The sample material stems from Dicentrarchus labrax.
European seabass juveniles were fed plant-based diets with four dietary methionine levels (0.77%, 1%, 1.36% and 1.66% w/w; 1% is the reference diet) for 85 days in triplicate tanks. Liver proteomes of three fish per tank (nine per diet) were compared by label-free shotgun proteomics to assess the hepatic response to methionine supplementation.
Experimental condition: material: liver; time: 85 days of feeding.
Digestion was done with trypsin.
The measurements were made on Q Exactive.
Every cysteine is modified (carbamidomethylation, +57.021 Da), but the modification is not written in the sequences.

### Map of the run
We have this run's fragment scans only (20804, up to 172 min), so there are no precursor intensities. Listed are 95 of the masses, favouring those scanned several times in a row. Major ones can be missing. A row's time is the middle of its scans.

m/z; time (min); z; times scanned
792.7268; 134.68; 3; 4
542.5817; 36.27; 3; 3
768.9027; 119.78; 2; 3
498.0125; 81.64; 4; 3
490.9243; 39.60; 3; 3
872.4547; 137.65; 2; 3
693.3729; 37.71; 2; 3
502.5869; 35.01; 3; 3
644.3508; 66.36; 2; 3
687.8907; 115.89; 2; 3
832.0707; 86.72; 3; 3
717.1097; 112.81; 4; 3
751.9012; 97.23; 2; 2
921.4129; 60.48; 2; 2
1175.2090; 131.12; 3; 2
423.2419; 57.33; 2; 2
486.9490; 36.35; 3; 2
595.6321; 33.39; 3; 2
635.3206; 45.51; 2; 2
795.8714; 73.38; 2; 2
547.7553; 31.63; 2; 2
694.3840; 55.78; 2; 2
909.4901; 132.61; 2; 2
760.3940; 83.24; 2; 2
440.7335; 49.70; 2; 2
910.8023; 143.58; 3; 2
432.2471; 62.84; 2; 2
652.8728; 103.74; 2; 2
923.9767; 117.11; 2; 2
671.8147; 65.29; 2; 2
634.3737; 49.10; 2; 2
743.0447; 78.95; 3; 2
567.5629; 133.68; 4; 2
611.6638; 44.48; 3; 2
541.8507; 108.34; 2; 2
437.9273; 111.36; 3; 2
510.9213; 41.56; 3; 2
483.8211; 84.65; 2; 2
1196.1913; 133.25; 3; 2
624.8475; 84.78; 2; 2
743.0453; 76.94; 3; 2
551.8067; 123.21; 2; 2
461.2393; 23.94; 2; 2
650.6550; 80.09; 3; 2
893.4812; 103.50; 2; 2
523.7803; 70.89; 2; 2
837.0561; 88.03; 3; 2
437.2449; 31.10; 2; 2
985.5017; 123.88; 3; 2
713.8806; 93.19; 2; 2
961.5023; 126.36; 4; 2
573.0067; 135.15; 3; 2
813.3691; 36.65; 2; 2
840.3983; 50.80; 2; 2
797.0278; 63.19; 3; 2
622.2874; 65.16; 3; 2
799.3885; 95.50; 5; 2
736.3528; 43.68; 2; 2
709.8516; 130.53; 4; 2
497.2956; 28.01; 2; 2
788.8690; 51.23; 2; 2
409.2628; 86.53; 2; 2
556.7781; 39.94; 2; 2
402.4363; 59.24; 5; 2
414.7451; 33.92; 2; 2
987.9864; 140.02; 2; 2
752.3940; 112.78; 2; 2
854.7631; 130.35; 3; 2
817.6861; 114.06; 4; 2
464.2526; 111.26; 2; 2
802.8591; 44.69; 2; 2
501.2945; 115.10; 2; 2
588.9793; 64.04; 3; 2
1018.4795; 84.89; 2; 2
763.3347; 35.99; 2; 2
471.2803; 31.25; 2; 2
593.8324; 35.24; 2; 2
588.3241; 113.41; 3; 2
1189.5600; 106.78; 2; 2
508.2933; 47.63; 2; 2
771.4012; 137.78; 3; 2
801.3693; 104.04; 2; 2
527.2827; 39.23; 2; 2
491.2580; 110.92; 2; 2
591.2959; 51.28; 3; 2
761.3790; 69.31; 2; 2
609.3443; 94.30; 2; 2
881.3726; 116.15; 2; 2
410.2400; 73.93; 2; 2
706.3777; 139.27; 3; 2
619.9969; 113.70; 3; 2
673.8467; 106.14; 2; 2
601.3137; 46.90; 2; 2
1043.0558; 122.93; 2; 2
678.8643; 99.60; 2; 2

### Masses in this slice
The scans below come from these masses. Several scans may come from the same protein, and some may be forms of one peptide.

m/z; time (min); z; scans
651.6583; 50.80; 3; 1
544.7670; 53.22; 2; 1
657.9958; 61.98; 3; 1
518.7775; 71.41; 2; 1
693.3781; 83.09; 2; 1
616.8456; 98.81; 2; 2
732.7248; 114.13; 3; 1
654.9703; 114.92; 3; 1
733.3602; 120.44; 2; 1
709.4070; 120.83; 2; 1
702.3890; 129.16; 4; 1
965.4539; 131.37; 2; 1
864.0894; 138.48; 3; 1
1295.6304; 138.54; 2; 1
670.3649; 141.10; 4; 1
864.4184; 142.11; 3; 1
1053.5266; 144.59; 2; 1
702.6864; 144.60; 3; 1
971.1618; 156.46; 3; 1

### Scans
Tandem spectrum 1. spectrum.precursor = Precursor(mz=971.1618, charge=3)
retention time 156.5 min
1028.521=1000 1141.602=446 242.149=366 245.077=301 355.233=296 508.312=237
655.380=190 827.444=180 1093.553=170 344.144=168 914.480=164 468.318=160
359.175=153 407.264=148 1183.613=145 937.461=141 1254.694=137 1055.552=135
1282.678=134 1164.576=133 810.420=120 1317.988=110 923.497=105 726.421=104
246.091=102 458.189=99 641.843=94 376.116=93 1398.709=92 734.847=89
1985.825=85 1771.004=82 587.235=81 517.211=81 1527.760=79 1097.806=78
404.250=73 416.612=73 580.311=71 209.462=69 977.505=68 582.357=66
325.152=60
Annotation: y3 +FLK 407.264, y4 +T 508.312, y5 +F 655.380, y6 +A 726.421, y8 +GM 914.480, y10 +GG 1028.521, y11 +I 1141.602, y12 +I 1254.694, b2 +IQ 242.149, b3 +L 355.233, b4 +I 468.318, b5 +N 582.357, b7 +NM 827.444, b9 +LD 1055.552, b10 +Q 1183.613, b11 +V 1282.678, b7-NH3 810.420, b8-NH3 923.497, int(DE) 245.077, int(NM) 246.091, int(VDE) 344.144, int(NML) 359.175, int(DEM) 376.116, int(DQVD) 458.189
Possible sequences:
- IQLINNMLDQVDEMIIGGGMAFTFLK 99%

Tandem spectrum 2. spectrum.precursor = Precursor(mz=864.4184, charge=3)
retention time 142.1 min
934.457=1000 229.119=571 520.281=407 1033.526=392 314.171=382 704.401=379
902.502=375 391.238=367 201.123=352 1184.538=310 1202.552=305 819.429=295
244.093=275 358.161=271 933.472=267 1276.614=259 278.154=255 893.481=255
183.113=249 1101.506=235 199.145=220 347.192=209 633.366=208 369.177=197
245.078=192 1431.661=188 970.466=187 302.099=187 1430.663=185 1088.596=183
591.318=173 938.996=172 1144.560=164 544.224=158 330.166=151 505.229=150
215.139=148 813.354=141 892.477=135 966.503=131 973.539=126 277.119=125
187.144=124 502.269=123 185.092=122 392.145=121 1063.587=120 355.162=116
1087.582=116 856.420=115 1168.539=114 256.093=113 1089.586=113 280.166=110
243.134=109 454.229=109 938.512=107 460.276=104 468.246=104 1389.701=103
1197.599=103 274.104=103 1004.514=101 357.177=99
Annotation: y2 +MK 278.154, y3 +L 391.238, y4 +E 520.281, y5 +I 633.366, y6 +A 704.401, y7 +D 819.429, y8 +N(deam) 934.457, y9 +V 1033.526, y11 +DQ 1276.614, y12 +L 1389.701, b2 +LD 229.119, b3 +E 358.161, b4 +F 505.229, b7 +ITH 856.420, b8 +N 970.466, b9 +M 1101.506, b10 +T 1202.552, b12 +LD 1430.663, y4-H2O 502.269, y10-NH3 1144.560, b10-H2O 1184.538, a2 201.123, a3 330.166, int(IT-CO) 187.144, int(IT) 215.139, int(IE) 243.134, int(DQ) 244.093, int(DE) 245.078, int(EF) 277.119, int(N(deam)DA) 302.099, int(AIE) 314.171, int(LDQ) 357.177, int(DEF) 392.145, b12 iso1 1431.661
Possible sequences:
- LDEFITHNMTLDQVN(deam)DAIELMK 98%

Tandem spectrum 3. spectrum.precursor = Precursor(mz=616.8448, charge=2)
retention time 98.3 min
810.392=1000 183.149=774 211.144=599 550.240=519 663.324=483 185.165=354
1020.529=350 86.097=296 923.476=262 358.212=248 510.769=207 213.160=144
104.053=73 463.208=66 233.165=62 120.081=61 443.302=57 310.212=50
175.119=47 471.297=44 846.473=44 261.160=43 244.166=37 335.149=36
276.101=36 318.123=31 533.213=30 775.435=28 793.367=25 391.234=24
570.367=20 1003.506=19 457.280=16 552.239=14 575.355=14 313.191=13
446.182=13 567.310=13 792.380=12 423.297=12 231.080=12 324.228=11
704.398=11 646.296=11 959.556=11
Annotation: y1 +R 175.119, y2 +C 335.149, y3 +Q 463.208, y4 +S 550.240, y5 +I 663.324, y6 +F 810.392, y7 +L 923.476, y8 +P 1020.529, y8^2 510.769, y9^2 +L 567.310, b2 +VL 213.160, b3 +P 310.212, b4 +L 423.297, b5 +F 570.367, y2-NH3 318.123, y3-NH3 446.182, y4-NH3 533.213, y5-NH3 646.296, y6-H2O 792.380, y6-NH3 793.367, y8-NH3 1003.506, a2 185.165, int(LP-CO) 183.149, int(LP) 211.144, int(LF-CO) 233.165, int(LF) 261.160, int(LPL) 324.228, int(PLF) 358.212, int(LPLF) 471.297, imm L/I 86.097, imm F 120.081
Possible sequences:
- VLPLFISQCR 99%
Another precursor seems to contribute: SGMLAAEAIFPK (2+), giving y2 244.166, b3 276.101, y3 391.234, y5 575.355, y6 704.398, y7 775.435, y8 846.473, y9 959.556

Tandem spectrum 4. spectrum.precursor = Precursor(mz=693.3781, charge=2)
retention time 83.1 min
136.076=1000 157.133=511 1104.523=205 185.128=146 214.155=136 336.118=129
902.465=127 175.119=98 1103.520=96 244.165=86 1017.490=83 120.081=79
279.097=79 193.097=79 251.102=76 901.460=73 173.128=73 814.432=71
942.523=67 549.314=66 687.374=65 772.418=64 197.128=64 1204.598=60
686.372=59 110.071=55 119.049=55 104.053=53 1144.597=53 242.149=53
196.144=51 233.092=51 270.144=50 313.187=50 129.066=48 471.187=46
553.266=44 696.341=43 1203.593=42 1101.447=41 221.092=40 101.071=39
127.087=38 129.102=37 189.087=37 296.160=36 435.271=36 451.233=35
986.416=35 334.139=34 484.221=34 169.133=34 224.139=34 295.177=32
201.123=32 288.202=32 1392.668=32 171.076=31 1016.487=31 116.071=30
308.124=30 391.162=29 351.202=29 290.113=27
Annotation: y2 +PK 244.165, y7 772.418, y9 +GI 942.523, y11 +AM 1144.597, b2 +QI 242.149, b3 +A 313.187, y1-H2O 129.102, b2-H2O 224.139, b3-H2O 295.177, b3-NH3 296.160, b5-NH3 484.221, a1 101.071, a2 214.155, imm M 104.053
Possible sequences:
- QIAMGISEALQPK 99%

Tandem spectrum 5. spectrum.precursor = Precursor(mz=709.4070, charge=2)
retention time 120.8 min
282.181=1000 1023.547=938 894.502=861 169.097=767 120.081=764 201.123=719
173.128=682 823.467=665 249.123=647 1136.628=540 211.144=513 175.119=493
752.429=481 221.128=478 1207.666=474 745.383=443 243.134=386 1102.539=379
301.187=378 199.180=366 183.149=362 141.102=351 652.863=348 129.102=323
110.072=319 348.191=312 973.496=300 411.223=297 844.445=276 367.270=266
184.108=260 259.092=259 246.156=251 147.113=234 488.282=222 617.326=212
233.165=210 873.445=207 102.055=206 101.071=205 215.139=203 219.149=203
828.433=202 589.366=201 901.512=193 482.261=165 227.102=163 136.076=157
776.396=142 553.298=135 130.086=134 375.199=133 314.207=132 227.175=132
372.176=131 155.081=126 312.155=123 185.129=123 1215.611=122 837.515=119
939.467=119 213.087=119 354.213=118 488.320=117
Annotation: y1 +R 175.119, y4 +SIL 488.320, y5 +T 589.366, y6 +Y 752.429, y7 +A 823.467, y8 +A 894.502, y9 +E 1023.547, y10 +L 1136.628, y11 +A 1207.666, y12^2 +P 652.863, b2 +LP 211.144, b3 +A 282.181, a2 183.149, int(SIL) 314.207, int(PALE) 411.223, int(PALEA) 482.261, int(PALEAA) 553.298, imm E 102.055, imm Y 136.076
Possible sequences:
- LPALEAAYTSILR 99%

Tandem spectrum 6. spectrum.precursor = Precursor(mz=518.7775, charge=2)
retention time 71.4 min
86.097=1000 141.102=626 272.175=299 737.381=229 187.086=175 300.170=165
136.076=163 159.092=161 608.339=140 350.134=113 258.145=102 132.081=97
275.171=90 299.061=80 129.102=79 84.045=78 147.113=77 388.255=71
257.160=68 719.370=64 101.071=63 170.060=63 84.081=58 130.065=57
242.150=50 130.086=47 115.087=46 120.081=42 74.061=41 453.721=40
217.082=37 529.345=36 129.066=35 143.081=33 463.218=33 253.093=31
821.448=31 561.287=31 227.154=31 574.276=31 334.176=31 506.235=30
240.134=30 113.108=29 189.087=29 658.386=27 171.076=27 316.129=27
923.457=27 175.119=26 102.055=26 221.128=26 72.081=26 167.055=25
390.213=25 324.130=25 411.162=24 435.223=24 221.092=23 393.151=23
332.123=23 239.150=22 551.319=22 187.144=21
Annotation: y1 +K 147.113, y2 +Q 275.171, y3 +L 388.255, y4 +Y 551.319, y5 +G 608.339, y6 +E 737.381, y7 +W 923.457, b2 +LW 300.170, y1-H2O 129.102, y1-NH3 130.086, y2-H2O 257.160, y2-NH3 258.145, y6-H2O 719.370, y7-NH3^2 453.721, a2 272.175, int(GY) 221.092, int(LQ) 242.150, int(WE) 316.129, int(EGY-H2O) 332.123, int(GYL) 334.176, int(EGY) 350.134, int(EGYL) 463.218, imm E-H2O 84.045, imm K-NH3 84.081, imm L/I 86.097, imm Q 101.071, imm E 102.055, imm Y 136.076, imm W 159.092
Possible sequences:
- LWEGYLQK 99%

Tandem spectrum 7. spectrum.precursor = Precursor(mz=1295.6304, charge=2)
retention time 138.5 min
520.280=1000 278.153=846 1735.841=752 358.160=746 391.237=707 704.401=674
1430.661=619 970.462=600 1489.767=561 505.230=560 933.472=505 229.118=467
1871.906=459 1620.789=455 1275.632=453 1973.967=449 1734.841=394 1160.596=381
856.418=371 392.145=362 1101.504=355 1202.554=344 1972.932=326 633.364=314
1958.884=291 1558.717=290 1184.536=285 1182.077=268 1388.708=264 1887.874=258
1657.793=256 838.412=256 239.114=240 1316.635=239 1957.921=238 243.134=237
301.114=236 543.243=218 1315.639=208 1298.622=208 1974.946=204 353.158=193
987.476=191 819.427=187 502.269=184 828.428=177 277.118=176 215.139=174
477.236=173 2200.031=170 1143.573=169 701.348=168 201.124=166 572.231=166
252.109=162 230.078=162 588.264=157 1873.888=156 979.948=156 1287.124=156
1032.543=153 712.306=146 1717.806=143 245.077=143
Relative to scan 2, this peptide measures about 0.99 Da lighter. Shared peaks include scan 2's b10, b12, y2, y3, y4, y5, y6 and y7. Shifted by that mass: that scan's y8 to 933.472, y9 to 1032.543, y11 to 1275.632, y12 to 1388.708.
Annotation: y2 +MK 278.153, y3 +L 391.237, y4 +E 520.280, y5 +I 633.364, y6 +A 704.401, y7 +D 819.427, y8 +N 933.472, y9 +V 1032.543, y10 +Q 1160.596, y11 +D 1275.632, y12 +L 1388.708, y13 +T 1489.767, y14 +M 1620.789, y15 +N 1734.841, y16 +H 1871.906, y17 +T 1972.932, b2 +LD 229.118, b3 +E 358.160, b4 +F 505.230, b7 +ITH 856.418, b8 +N 970.462, b9 +M 1101.504, b10 +T 1202.554, b11 +L 1315.639, b12 +D 1430.661, b13 +Q 1558.717, b14 +V 1657.793, b17 +NDA 1957.921, b19 +IE 2200.031, y4-H2O 502.269, y10-NH3 1143.573, y15-NH3 1717.806, b6-H2O 701.348, b7-H2O 838.412, b10-H2O 1184.536, b11-NH3 1298.622, a2 201.124, a4 477.236, a7 828.428, precursor-NH3^2 1287.124, int(IT) 215.139, int(ND) 230.078, int(TH) 239.114, int(IE) 243.134, int(DE) 245.077, int(HN) 252.109, int(EF) 277.118, int(NDA) 301.114, int(THN) 353.158, int(DEF) 392.145, b11 iso1 1316.635, y15 iso1 1735.841
Possible sequences:
- LDEFITHNMTLDQVNDAIELMK 99%

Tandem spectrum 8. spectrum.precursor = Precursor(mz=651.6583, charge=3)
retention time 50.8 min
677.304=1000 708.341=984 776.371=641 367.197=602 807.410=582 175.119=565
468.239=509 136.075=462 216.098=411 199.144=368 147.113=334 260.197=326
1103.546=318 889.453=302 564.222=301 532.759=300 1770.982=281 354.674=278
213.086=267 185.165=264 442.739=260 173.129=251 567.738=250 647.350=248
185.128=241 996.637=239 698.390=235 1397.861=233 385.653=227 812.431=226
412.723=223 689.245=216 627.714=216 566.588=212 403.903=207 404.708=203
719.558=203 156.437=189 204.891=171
Annotation: y1 +R 175.119, y4 +DNC 564.222, y5 +L 677.304, y6 +V 776.371, y7 +L 889.453, b6 708.341, b6^2 354.674, b7 +V 807.410, b8^2 +Q 468.239, b9^2 +E 532.759
Possible sequences:
- HRSPTEVQELVLDNCR 99%

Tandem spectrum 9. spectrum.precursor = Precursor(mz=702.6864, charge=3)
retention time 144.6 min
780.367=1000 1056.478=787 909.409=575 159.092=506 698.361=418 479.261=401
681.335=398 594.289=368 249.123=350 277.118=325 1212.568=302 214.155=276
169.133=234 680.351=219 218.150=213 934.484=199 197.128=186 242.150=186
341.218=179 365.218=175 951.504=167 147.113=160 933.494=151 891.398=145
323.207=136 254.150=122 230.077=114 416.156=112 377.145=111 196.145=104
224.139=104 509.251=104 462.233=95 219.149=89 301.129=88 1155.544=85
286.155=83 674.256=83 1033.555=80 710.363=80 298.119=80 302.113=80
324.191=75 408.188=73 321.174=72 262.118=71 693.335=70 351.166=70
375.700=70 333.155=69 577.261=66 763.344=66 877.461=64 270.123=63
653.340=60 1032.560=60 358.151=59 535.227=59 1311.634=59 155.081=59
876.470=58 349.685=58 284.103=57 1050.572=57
Annotation: y1 +K 147.113, y2 +A 218.150, y3 +F 365.218, y4 +N 479.261, y5 +D 594.289, y6 +W 780.367, y7 +E 909.409, y8 +F 1056.478, y9 +V 1155.544, y10 +G 1212.568, y11 +V 1311.634, b2 +QI 242.150, b3 +V 341.218, b6 +WNG 698.361, b9 +PVG 951.504, b10 +V 1050.572, y4-NH3 462.233, y5-NH3 577.261, y6-NH3 763.344, y7-H2O 891.398, b2-H2O 224.139, b3-H2O 323.207, b3-NH3 324.191, b6-H2O 680.351, b6-NH3 681.335, b8-H2O 876.470, b8-NH3 877.461, b9-H2O 933.494, b9-NH3 934.484, b10-H2O 1032.560, b10-NH3 1033.555, a2 214.155, int(GP) 155.081, int(PV-CO) 169.133, int(PV) 197.128, int(DN) 230.077, int(FE-CO) 249.123, int(GPV) 254.150, int(NF) 262.118, int(FE) 277.118, int(VW) 286.155, int(WN) 301.129, int(WD) 302.113, int(NFA) 333.155, int(WNG) 358.151, int(DNF) 377.145, int(WDN) 416.156, imm W 159.092
Possible sequences:
- QIVWNGPVGVFEWDNFAK 99%

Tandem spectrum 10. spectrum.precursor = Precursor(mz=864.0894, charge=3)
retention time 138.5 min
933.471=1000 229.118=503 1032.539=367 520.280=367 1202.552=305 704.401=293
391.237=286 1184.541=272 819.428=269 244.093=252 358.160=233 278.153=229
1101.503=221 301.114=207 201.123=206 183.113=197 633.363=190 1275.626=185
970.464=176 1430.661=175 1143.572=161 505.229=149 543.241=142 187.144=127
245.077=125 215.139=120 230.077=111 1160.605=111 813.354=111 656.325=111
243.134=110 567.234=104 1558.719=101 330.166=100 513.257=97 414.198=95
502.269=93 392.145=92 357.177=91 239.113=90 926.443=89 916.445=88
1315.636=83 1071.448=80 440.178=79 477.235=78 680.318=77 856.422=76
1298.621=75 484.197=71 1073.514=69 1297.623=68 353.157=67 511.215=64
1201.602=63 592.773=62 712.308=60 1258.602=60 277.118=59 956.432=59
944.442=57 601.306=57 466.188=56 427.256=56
The same neutral mass as scan 7, in a different charge state and at about the same time. Recurring here: that scan's y4, y5, y6, y7, y8, y9, y10 and y11.
Annotation: y2 +MK 278.153, y3 +L 391.237, y4 +E 520.280, y5 +I 633.363, y6 +A 704.401, y7 +D 819.428, y8 +N 933.471, y9 +V 1032.539, y10 +Q 1160.605, y11 +D 1275.626, b2 +LD 229.118, b3 +E 358.160, b4 +F 505.229, b7 +ITH 856.422, b8 +N 970.464, b9 +M 1101.503, b10 +T 1202.552, b11 +L 1315.636, b12 +D 1430.661, b13 +Q 1558.719, y4-H2O 502.269, y8-NH3 916.445, y10-NH3 1143.572, y11-NH3 1258.602, b10-H2O 1184.541, b10-H2O^2 592.773, b11-H2O 1297.623, a2 201.123, a3 330.166, a4 477.235, a9 1073.514, int(IT-CO) 187.144, int(IT) 215.139, int(ND) 230.077, int(TH) 239.113, int(IE) 243.134, int(DQ) 244.093, int(DE) 245.077, int(EF) 277.118, int(NDA) 301.114, int(THN) 353.157, int(LDQ) 357.177, int(DEF) 392.145, int(NDAI) 414.198, int(AIEL) 427.256, int(THNM) 484.197, b11-H2O iso1 1298.621
Possible sequences:
- LDEFITHNMTLDQVNDAIELMK 99%

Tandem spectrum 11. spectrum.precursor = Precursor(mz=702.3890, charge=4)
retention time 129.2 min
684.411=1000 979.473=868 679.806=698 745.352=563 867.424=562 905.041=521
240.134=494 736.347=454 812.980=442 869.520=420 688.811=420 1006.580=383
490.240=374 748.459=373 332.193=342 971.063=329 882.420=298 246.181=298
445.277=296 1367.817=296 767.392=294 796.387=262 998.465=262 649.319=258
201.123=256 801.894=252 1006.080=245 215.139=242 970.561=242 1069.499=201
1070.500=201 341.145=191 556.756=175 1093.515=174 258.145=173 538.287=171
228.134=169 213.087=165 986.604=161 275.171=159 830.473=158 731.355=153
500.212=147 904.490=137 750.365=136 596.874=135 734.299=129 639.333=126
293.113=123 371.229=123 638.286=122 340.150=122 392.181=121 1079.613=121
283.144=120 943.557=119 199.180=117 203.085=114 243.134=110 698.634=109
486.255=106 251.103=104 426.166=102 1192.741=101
Annotation: y3 +GAK 275.171, y4 +G 332.193, y5 +L 445.277, y10 986.604, y13 +PQR 1367.817, y13^2 684.411, y14^2 +K 748.459, y15^2 +E 812.980, y16^2 +L 869.520, y17^2 +A 905.041, y18^2 +M 970.561, y19^2 +A 1006.080, y20^2 +F 1079.613, b2 +KE 258.145, b3 +L 371.229, b4 +D 486.255, b5 +Y 649.319, b6 +F 796.387, b7 +A 867.424, b8 +M 998.465, b9 +A 1069.499, y2-NH3 201.123, b2-H2O 240.134, int(AM) 203.085, int(EL-CO) 215.139, int(LGG) 228.134, int(EL) 243.134, int(LDY) 392.181, int(DYF) 426.166, y18^2 iso1 971.063, y19^2 iso1 1006.580, b9 iso1 1070.500
Possible sequences:
- KELDYFAMALEKPQRPFLAILGGAK 99%

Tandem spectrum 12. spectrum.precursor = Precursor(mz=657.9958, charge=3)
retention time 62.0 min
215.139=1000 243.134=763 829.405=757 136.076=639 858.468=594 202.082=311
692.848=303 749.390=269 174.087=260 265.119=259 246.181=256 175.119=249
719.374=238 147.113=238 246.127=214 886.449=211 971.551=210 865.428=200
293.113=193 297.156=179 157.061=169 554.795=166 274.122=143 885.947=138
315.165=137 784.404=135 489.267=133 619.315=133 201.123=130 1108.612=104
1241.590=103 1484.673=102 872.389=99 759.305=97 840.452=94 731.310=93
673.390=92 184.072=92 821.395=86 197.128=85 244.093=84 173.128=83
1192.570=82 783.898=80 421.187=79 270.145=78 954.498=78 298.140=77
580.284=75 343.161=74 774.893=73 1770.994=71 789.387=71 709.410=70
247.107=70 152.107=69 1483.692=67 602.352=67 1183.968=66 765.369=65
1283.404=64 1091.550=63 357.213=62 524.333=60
Annotation: y1 +K 147.113, y2 +V 246.181, y4 +NE 489.267, y5 +L 602.352, y6 +A 673.390, y8 +GQ 858.468, y9 +I 971.551, y10 +H 1108.612, y14^2 719.374, y15^2 +E 783.898, y16^2 +Y 865.428, b2 +LE 243.134, y3-H2O 357.213, y8-H2O 840.452, y15-H2O^2 774.893, a2 215.139, int(NE) 244.093, int(EY-CO) 265.119, int(EY) 293.113, int(NEV) 343.161, imm Y 136.076, y15^2 iso1 784.404
Possible sequences:
- LEYEGGNTHIGQALNEVK 99%

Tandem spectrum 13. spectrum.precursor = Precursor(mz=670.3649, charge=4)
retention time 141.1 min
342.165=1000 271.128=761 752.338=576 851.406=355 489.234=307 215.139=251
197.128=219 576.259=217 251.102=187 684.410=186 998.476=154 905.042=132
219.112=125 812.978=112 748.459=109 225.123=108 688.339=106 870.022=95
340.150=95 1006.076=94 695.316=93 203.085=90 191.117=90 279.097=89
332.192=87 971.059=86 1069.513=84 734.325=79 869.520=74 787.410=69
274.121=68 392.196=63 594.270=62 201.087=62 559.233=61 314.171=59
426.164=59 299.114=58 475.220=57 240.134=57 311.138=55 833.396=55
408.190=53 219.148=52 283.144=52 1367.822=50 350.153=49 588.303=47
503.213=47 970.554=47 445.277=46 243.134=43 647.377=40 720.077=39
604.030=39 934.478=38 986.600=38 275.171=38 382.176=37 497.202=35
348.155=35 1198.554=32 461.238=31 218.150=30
Relative to scan 11, the neutral mass is about 128.10 Da lighter. Recurring here: scan 11's y13, y13^2, y14^2, y15^2, y16^2, y17^2, y18^2 and y19^2. Moved by the same mass: that scan's b3 to 243.134 (b2 here).
Annotation: y2 +AK 218.150, y3 +G 275.171, y4 +G 332.192, y5 +L 445.277, y10 986.600, y13 +PQR 1367.822, y13^2 684.410, y14^2 +K 748.459, y15^2 +E 812.978, y16^2 +L 869.520, y17^2 +A 905.042, y18^2 +M 970.554, y18^3 647.377, y19^2 +A 1006.076, y20^3 +F 720.077, b2 +EL 243.134, b2-H2O 225.123, b3-H2O 340.150, b4-H2O 503.213, a2 215.139, int(AMA) 274.121, int(ALE) 314.171, int(FAM) 350.153, int(YFA) 382.176, int(DYF) 426.164, int(DYFA) 497.202, y16^2 iso1 870.022, y18^2 iso1 971.059
Possible sequences:
- ELDYFAMALEKPQRPFLAILGGAK 99%

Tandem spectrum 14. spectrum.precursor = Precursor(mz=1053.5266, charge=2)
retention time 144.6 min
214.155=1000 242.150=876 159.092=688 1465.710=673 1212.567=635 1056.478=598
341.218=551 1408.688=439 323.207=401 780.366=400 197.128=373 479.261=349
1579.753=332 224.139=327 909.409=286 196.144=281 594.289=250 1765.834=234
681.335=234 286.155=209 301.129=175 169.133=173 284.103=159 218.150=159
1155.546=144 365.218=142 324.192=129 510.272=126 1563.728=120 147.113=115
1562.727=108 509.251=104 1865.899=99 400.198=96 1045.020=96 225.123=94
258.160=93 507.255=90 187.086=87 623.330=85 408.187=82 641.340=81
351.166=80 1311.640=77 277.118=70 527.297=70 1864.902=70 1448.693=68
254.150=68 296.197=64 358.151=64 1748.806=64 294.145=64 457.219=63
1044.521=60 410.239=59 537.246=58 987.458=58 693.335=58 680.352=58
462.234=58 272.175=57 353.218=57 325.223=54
Same neutral mass as scan 9, at another charge and at about the same time. Recurring here: that scan's y4, y5, y6, y7, y8, y9, y10 and y11.
Annotation: y1 +K 147.113, y2 +A 218.150, y3 +F 365.218, y4 +N 479.261, y5 +D 594.289, y6 +W 780.366, y7 +E 909.409, y8 +F 1056.478, y9 +V 1155.546, y10 +G 1212.567, y11 +V 1311.640, y12 +P 1408.688, y13 +G 1465.710, y14 +N 1579.753, y15 +W 1765.834, y16 +V 1864.902, b2 +QI 242.150, b3 +V 341.218, b4 +W 527.297, b5 +N 641.340, y4-NH3 462.234, y13-NH3 1448.693, y14-NH3 1562.727, y15-NH3 1748.806, b2-H2O 224.139, b2-NH3 225.123, b3-H2O 323.207, b3-NH3 324.192, b4-NH3 510.272, b5-H2O 623.330, b6-H2O 680.352, b6-NH3 681.335, a2 214.155, precursor-H2O^2 1044.521, precursor-NH3^2 1045.020, int(PV-CO) 169.133, int(PV) 197.128, int(GPV) 254.150, int(VW-CO) 258.160, int(FE) 277.118, int(VW) 286.155, int(WN) 301.129, int(PVGV) 353.218, int(WNG) 358.151, int(VWN) 400.198, int(VWNG) 457.219, imm W 159.092, y14-NH3 iso1 1563.728, y16 iso1 1865.899
Possible sequences:
- QIVWNGPVGVFEWDNFAK 99%

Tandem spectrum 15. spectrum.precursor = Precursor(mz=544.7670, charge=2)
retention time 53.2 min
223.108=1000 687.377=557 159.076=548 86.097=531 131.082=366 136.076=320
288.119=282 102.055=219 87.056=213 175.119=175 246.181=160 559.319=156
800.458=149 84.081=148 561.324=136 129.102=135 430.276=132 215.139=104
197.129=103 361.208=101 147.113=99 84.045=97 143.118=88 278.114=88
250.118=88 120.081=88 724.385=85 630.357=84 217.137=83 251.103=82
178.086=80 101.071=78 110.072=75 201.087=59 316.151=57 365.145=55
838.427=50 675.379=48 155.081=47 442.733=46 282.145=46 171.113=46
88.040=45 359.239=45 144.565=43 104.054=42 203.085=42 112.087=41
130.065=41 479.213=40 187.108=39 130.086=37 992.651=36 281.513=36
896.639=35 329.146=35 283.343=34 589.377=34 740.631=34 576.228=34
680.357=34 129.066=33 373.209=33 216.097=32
Annotation: y1 +K 147.113, y2 +V 246.181, y3 +D 361.208, y5 +SL 561.324, y6 +Y 724.385, y7 +N 838.427, b2 +SY 251.103, b3 +N 365.145, y1-H2O 129.102, y1-NH3 130.086, a2 223.108, int(SLD) 316.151, int(YSLD) 479.213, imm K-NH3 84.081, imm L/I 86.097, imm N 87.056, imm D 88.040, imm Y 136.076
Possible sequences:
- SYNYSLDVK 99%
Another precursor seems to contribute: SAEIGAEALAR (2+), giving b2 159.076, y1 175.119, b3 288.119, y3 359.239, y4 430.276, y5 559.319, y6 630.357, y7 687.377, y8 800.458

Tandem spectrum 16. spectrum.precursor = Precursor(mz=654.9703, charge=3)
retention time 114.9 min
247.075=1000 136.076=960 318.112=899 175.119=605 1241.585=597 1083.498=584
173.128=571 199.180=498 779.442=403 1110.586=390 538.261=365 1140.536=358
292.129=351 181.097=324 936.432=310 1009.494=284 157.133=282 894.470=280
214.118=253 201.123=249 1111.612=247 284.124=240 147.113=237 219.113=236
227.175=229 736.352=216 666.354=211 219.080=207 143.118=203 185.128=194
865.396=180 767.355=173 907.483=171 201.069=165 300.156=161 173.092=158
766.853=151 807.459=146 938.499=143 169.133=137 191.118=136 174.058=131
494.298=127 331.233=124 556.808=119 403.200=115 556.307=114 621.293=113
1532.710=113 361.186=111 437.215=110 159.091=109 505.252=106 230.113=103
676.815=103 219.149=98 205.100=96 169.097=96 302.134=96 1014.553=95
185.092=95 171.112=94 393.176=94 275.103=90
Annotation: y1 +R 175.119, y3 +FD 437.215, y3^2 219.113, y4 +T 538.261, y5 +K 666.354, y6 +L 779.442, y7 +D 894.470, y8 +D 1009.494, y8^2 505.252, y9 +M 1140.536, y10 +T 1241.585, y10^2 621.293, y12 +YQ 1532.710, y12^2 766.853, b2 +MD 247.075, b3 +A 318.112, y11-NH3^2 676.815, a2 219.080, int(AI-CO) 157.133, int(AI) 185.128, int(QT) 230.113, int(YQ) 292.129, int(DAI) 300.156, int(YQT) 393.176, imm Y 136.076, y12^2 iso1 767.355
Possible sequences:
- MDAIYQTMDDLKTFDR 99%
Another precursor seems to contribute: TVTAMDVVYALK (2+), giving y1 147.113, b2 201.123, y3 331.233, y4 494.298, y7 807.459, y8 938.499, y10 1110.586

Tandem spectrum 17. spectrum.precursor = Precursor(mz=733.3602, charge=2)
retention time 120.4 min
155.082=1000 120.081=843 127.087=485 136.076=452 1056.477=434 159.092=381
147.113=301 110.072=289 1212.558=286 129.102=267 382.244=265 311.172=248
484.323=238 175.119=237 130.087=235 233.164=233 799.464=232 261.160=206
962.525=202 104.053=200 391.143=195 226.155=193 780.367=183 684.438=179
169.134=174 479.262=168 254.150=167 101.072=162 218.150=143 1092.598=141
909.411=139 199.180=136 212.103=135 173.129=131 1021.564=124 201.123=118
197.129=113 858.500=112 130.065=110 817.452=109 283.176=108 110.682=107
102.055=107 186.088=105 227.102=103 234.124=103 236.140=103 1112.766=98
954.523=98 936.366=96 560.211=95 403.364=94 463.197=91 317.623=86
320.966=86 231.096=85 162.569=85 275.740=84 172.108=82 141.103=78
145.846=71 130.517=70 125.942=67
Compared with scan 9, this peptide measures about 640.33 Da lighter. Shared peaks include that scan's y1, y2, y4, y6, y7, y8 and y10. Shifted by that mass: scan 9's b9 to 311.172 (b4 here).
Annotation: y1 +K 147.113, y2 +A 218.150, y4 +NF 479.262, y6 +WD 780.367, y7 +E 909.411, y8 +F 1056.477, y10 +GV 1212.558, b2 +GP 155.082, b3 +V 254.150, b4 +G 311.172, y1-H2O 129.102, y1-NH3 130.087, y2-NH3 201.123, b3-H2O 236.140, a2 127.087, a3 226.155, a4 283.176, int(PV-CO) 169.134, int(PV) 197.129, int(FEW) 463.197, imm E 102.055, imm F 120.081, imm W 159.092
Possible sequences:
- GPVGVFEWDNFAK 99%

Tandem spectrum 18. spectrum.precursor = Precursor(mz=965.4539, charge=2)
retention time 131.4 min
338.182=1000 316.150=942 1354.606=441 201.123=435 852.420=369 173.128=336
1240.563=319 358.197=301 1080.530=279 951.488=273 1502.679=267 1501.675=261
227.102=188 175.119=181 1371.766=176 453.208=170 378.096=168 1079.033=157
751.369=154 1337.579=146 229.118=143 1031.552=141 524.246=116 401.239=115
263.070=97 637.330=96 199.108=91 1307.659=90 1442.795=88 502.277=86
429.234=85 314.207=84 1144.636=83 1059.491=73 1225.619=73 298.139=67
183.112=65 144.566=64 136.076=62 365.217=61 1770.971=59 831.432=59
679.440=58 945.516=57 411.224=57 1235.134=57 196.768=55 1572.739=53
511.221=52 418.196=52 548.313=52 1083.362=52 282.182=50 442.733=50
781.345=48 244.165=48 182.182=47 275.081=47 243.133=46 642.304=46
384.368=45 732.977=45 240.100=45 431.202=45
Annotation: y1 +R 175.119, y2 +Y 338.182, y3 +D 453.208, y4 +A 524.246, y5 +L 637.330, y6 +N 751.369, y7 +T 852.420, y8 +V 951.488, y9 +E 1080.530, y10 +C 1240.563, y11 +N 1354.606, y12 +F 1501.675, b2 +SL 201.123, b3 +D 316.150, b4 +L 429.234, y11-NH3 1337.579, b2-H2O 183.112, b3-H2O 298.139, b4-H2O 411.224, a2 173.128, a4 401.239, int(LD) 229.118, int(NC) 275.081, imm Y 136.076, y12 iso1 1502.679
Possible sequences:
- SLDLFNCEVTNLADYR 99%

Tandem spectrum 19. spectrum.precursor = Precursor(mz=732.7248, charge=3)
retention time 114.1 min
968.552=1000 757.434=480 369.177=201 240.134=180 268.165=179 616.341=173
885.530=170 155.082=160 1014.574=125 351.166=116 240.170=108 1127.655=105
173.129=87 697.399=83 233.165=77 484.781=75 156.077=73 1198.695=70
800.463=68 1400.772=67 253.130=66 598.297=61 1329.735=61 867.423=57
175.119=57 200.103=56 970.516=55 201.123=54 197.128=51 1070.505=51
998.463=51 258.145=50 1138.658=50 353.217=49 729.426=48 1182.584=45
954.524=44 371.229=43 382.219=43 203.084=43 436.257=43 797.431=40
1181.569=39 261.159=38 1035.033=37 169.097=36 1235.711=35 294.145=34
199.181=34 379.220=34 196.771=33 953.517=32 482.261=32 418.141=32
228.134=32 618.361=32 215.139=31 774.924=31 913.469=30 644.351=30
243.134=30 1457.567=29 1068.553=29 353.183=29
Relative to scan 11, this peptide measures about 610.37 Da lighter. Recurring here: that scan's b2, b3, b7 and b8. Moved by the same mass, divided by the ion's charge: that scan's y13 to 757.434 (y6 here), y13^2 to 379.220 (y6^2 here).
Annotation: y6 757.434, y6^2 379.220, y7 +K 885.530, y8 +E 1014.574, y9 +L 1127.655, y10 +A 1198.695, y11 +M 1329.735, y12 +A 1400.772, y15^2 +DYF 913.469, b2 +KE 258.145, b3 +L 371.229, b7 867.423, b8 +M 998.463, b10 +AL 1182.584, y2-H2O 261.159, b2-H2O 240.134, b3-H2O 353.217, int(PQR) 382.219
Possible sequences:
- KELDYFAMALEKPQRPFL 99%

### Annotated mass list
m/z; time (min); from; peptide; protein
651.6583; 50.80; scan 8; HRSPTEVQELVLDNCR; Acidic leucine-rich nuclear phosphoprotein 32 family member (A0A8C4E3Q3)
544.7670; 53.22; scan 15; SYNYSLDVK; si:ch211-198n5.11
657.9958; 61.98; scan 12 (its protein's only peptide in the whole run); LEYEGGNTHIGQALNEVK; Collagen type VI alpha 6 chain (A0A8P4G331) (rests on one peptide)
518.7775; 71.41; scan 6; LWEGYLQK; Glutathione S-transferase rho (A0A8P4G7K0)
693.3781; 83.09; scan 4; QIAMGISEALQPK; GCH1
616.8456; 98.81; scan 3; VLPLFISQCR; Enoyl reductase (ER) domain-containing protein (A0A8P4G658)
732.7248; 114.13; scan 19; KELDYFAMALEKPQRPFL; pgk1
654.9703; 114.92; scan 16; MDAIYQTMDDLKTFDR; Succinate dehydrogenase [ubiquinone] flavoprotein subunit, mitochondrial (A0A8C4GFF4)
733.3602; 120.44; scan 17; GPVGVFEWDNFAK; pgk1
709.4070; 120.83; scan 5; LPALEAAYTSILR; GCH1
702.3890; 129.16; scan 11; KELDYFAMALEKPQRPFLAILGGAK; pgk1
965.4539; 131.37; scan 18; SLDLFNCEVTNLADYR; Acidic leucine-rich nuclear phosphoprotein 32 family member (A0A8C4E3Q3)
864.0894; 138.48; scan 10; LDEFITHNMTLDQVNDAIELMK; Enoyl reductase (ER) domain-containing protein (A0A8P4G658)
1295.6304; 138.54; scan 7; LDEFITHNMTLDQVNDAIELMK; Enoyl reductase (ER) domain-containing protein (A0A8P4G658)
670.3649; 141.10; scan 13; ELDYFAMALEKPQRPFLAILGGAK; pgk1
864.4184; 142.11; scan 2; LDEFITHNMTLDQVN(deam)DAIELMK; Enoyl reductase (ER) domain-containing protein (A0A8P4G658)
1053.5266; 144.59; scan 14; QIVWNGPVGVFEWDNFAK; pgk1
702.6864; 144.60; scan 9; QIVWNGPVGVFEWDNFAK; pgk1
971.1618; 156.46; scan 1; IQLINNMLDQVDEMIIGGGMAFTFLK; pgk1

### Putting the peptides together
- Scans 1, 9, 11, 13, 14, 17 and 19: 6 peptides of Phosphoglycerate kinase (pgk1, A0A8C4IFY6). These scans cover residues 193-217, 222-247 and 334-351 of its 418 residues.
- Scans 2, 3, 7 and 10: 2 peptides of Enoyl reductase (ER) domain-containing protein (A0A8P4G658). These scans cover residues 124-133 and 375-396 of its 410 residues.
- Scans 4 and 5: 2 peptides of GTP cyclohydrolase 1 (GCH1, E6ZHP6). These scans cover residues 52-64 and 172-184 of its 235 residues.
- Scans 8 and 18: 2 peptides of Acidic leucine-rich nuclear phosphoprotein 32 family member (LOC127359619, A0A8C4E3Q3). These scans cover residues 13-28 and 117-132 of its 253 residues.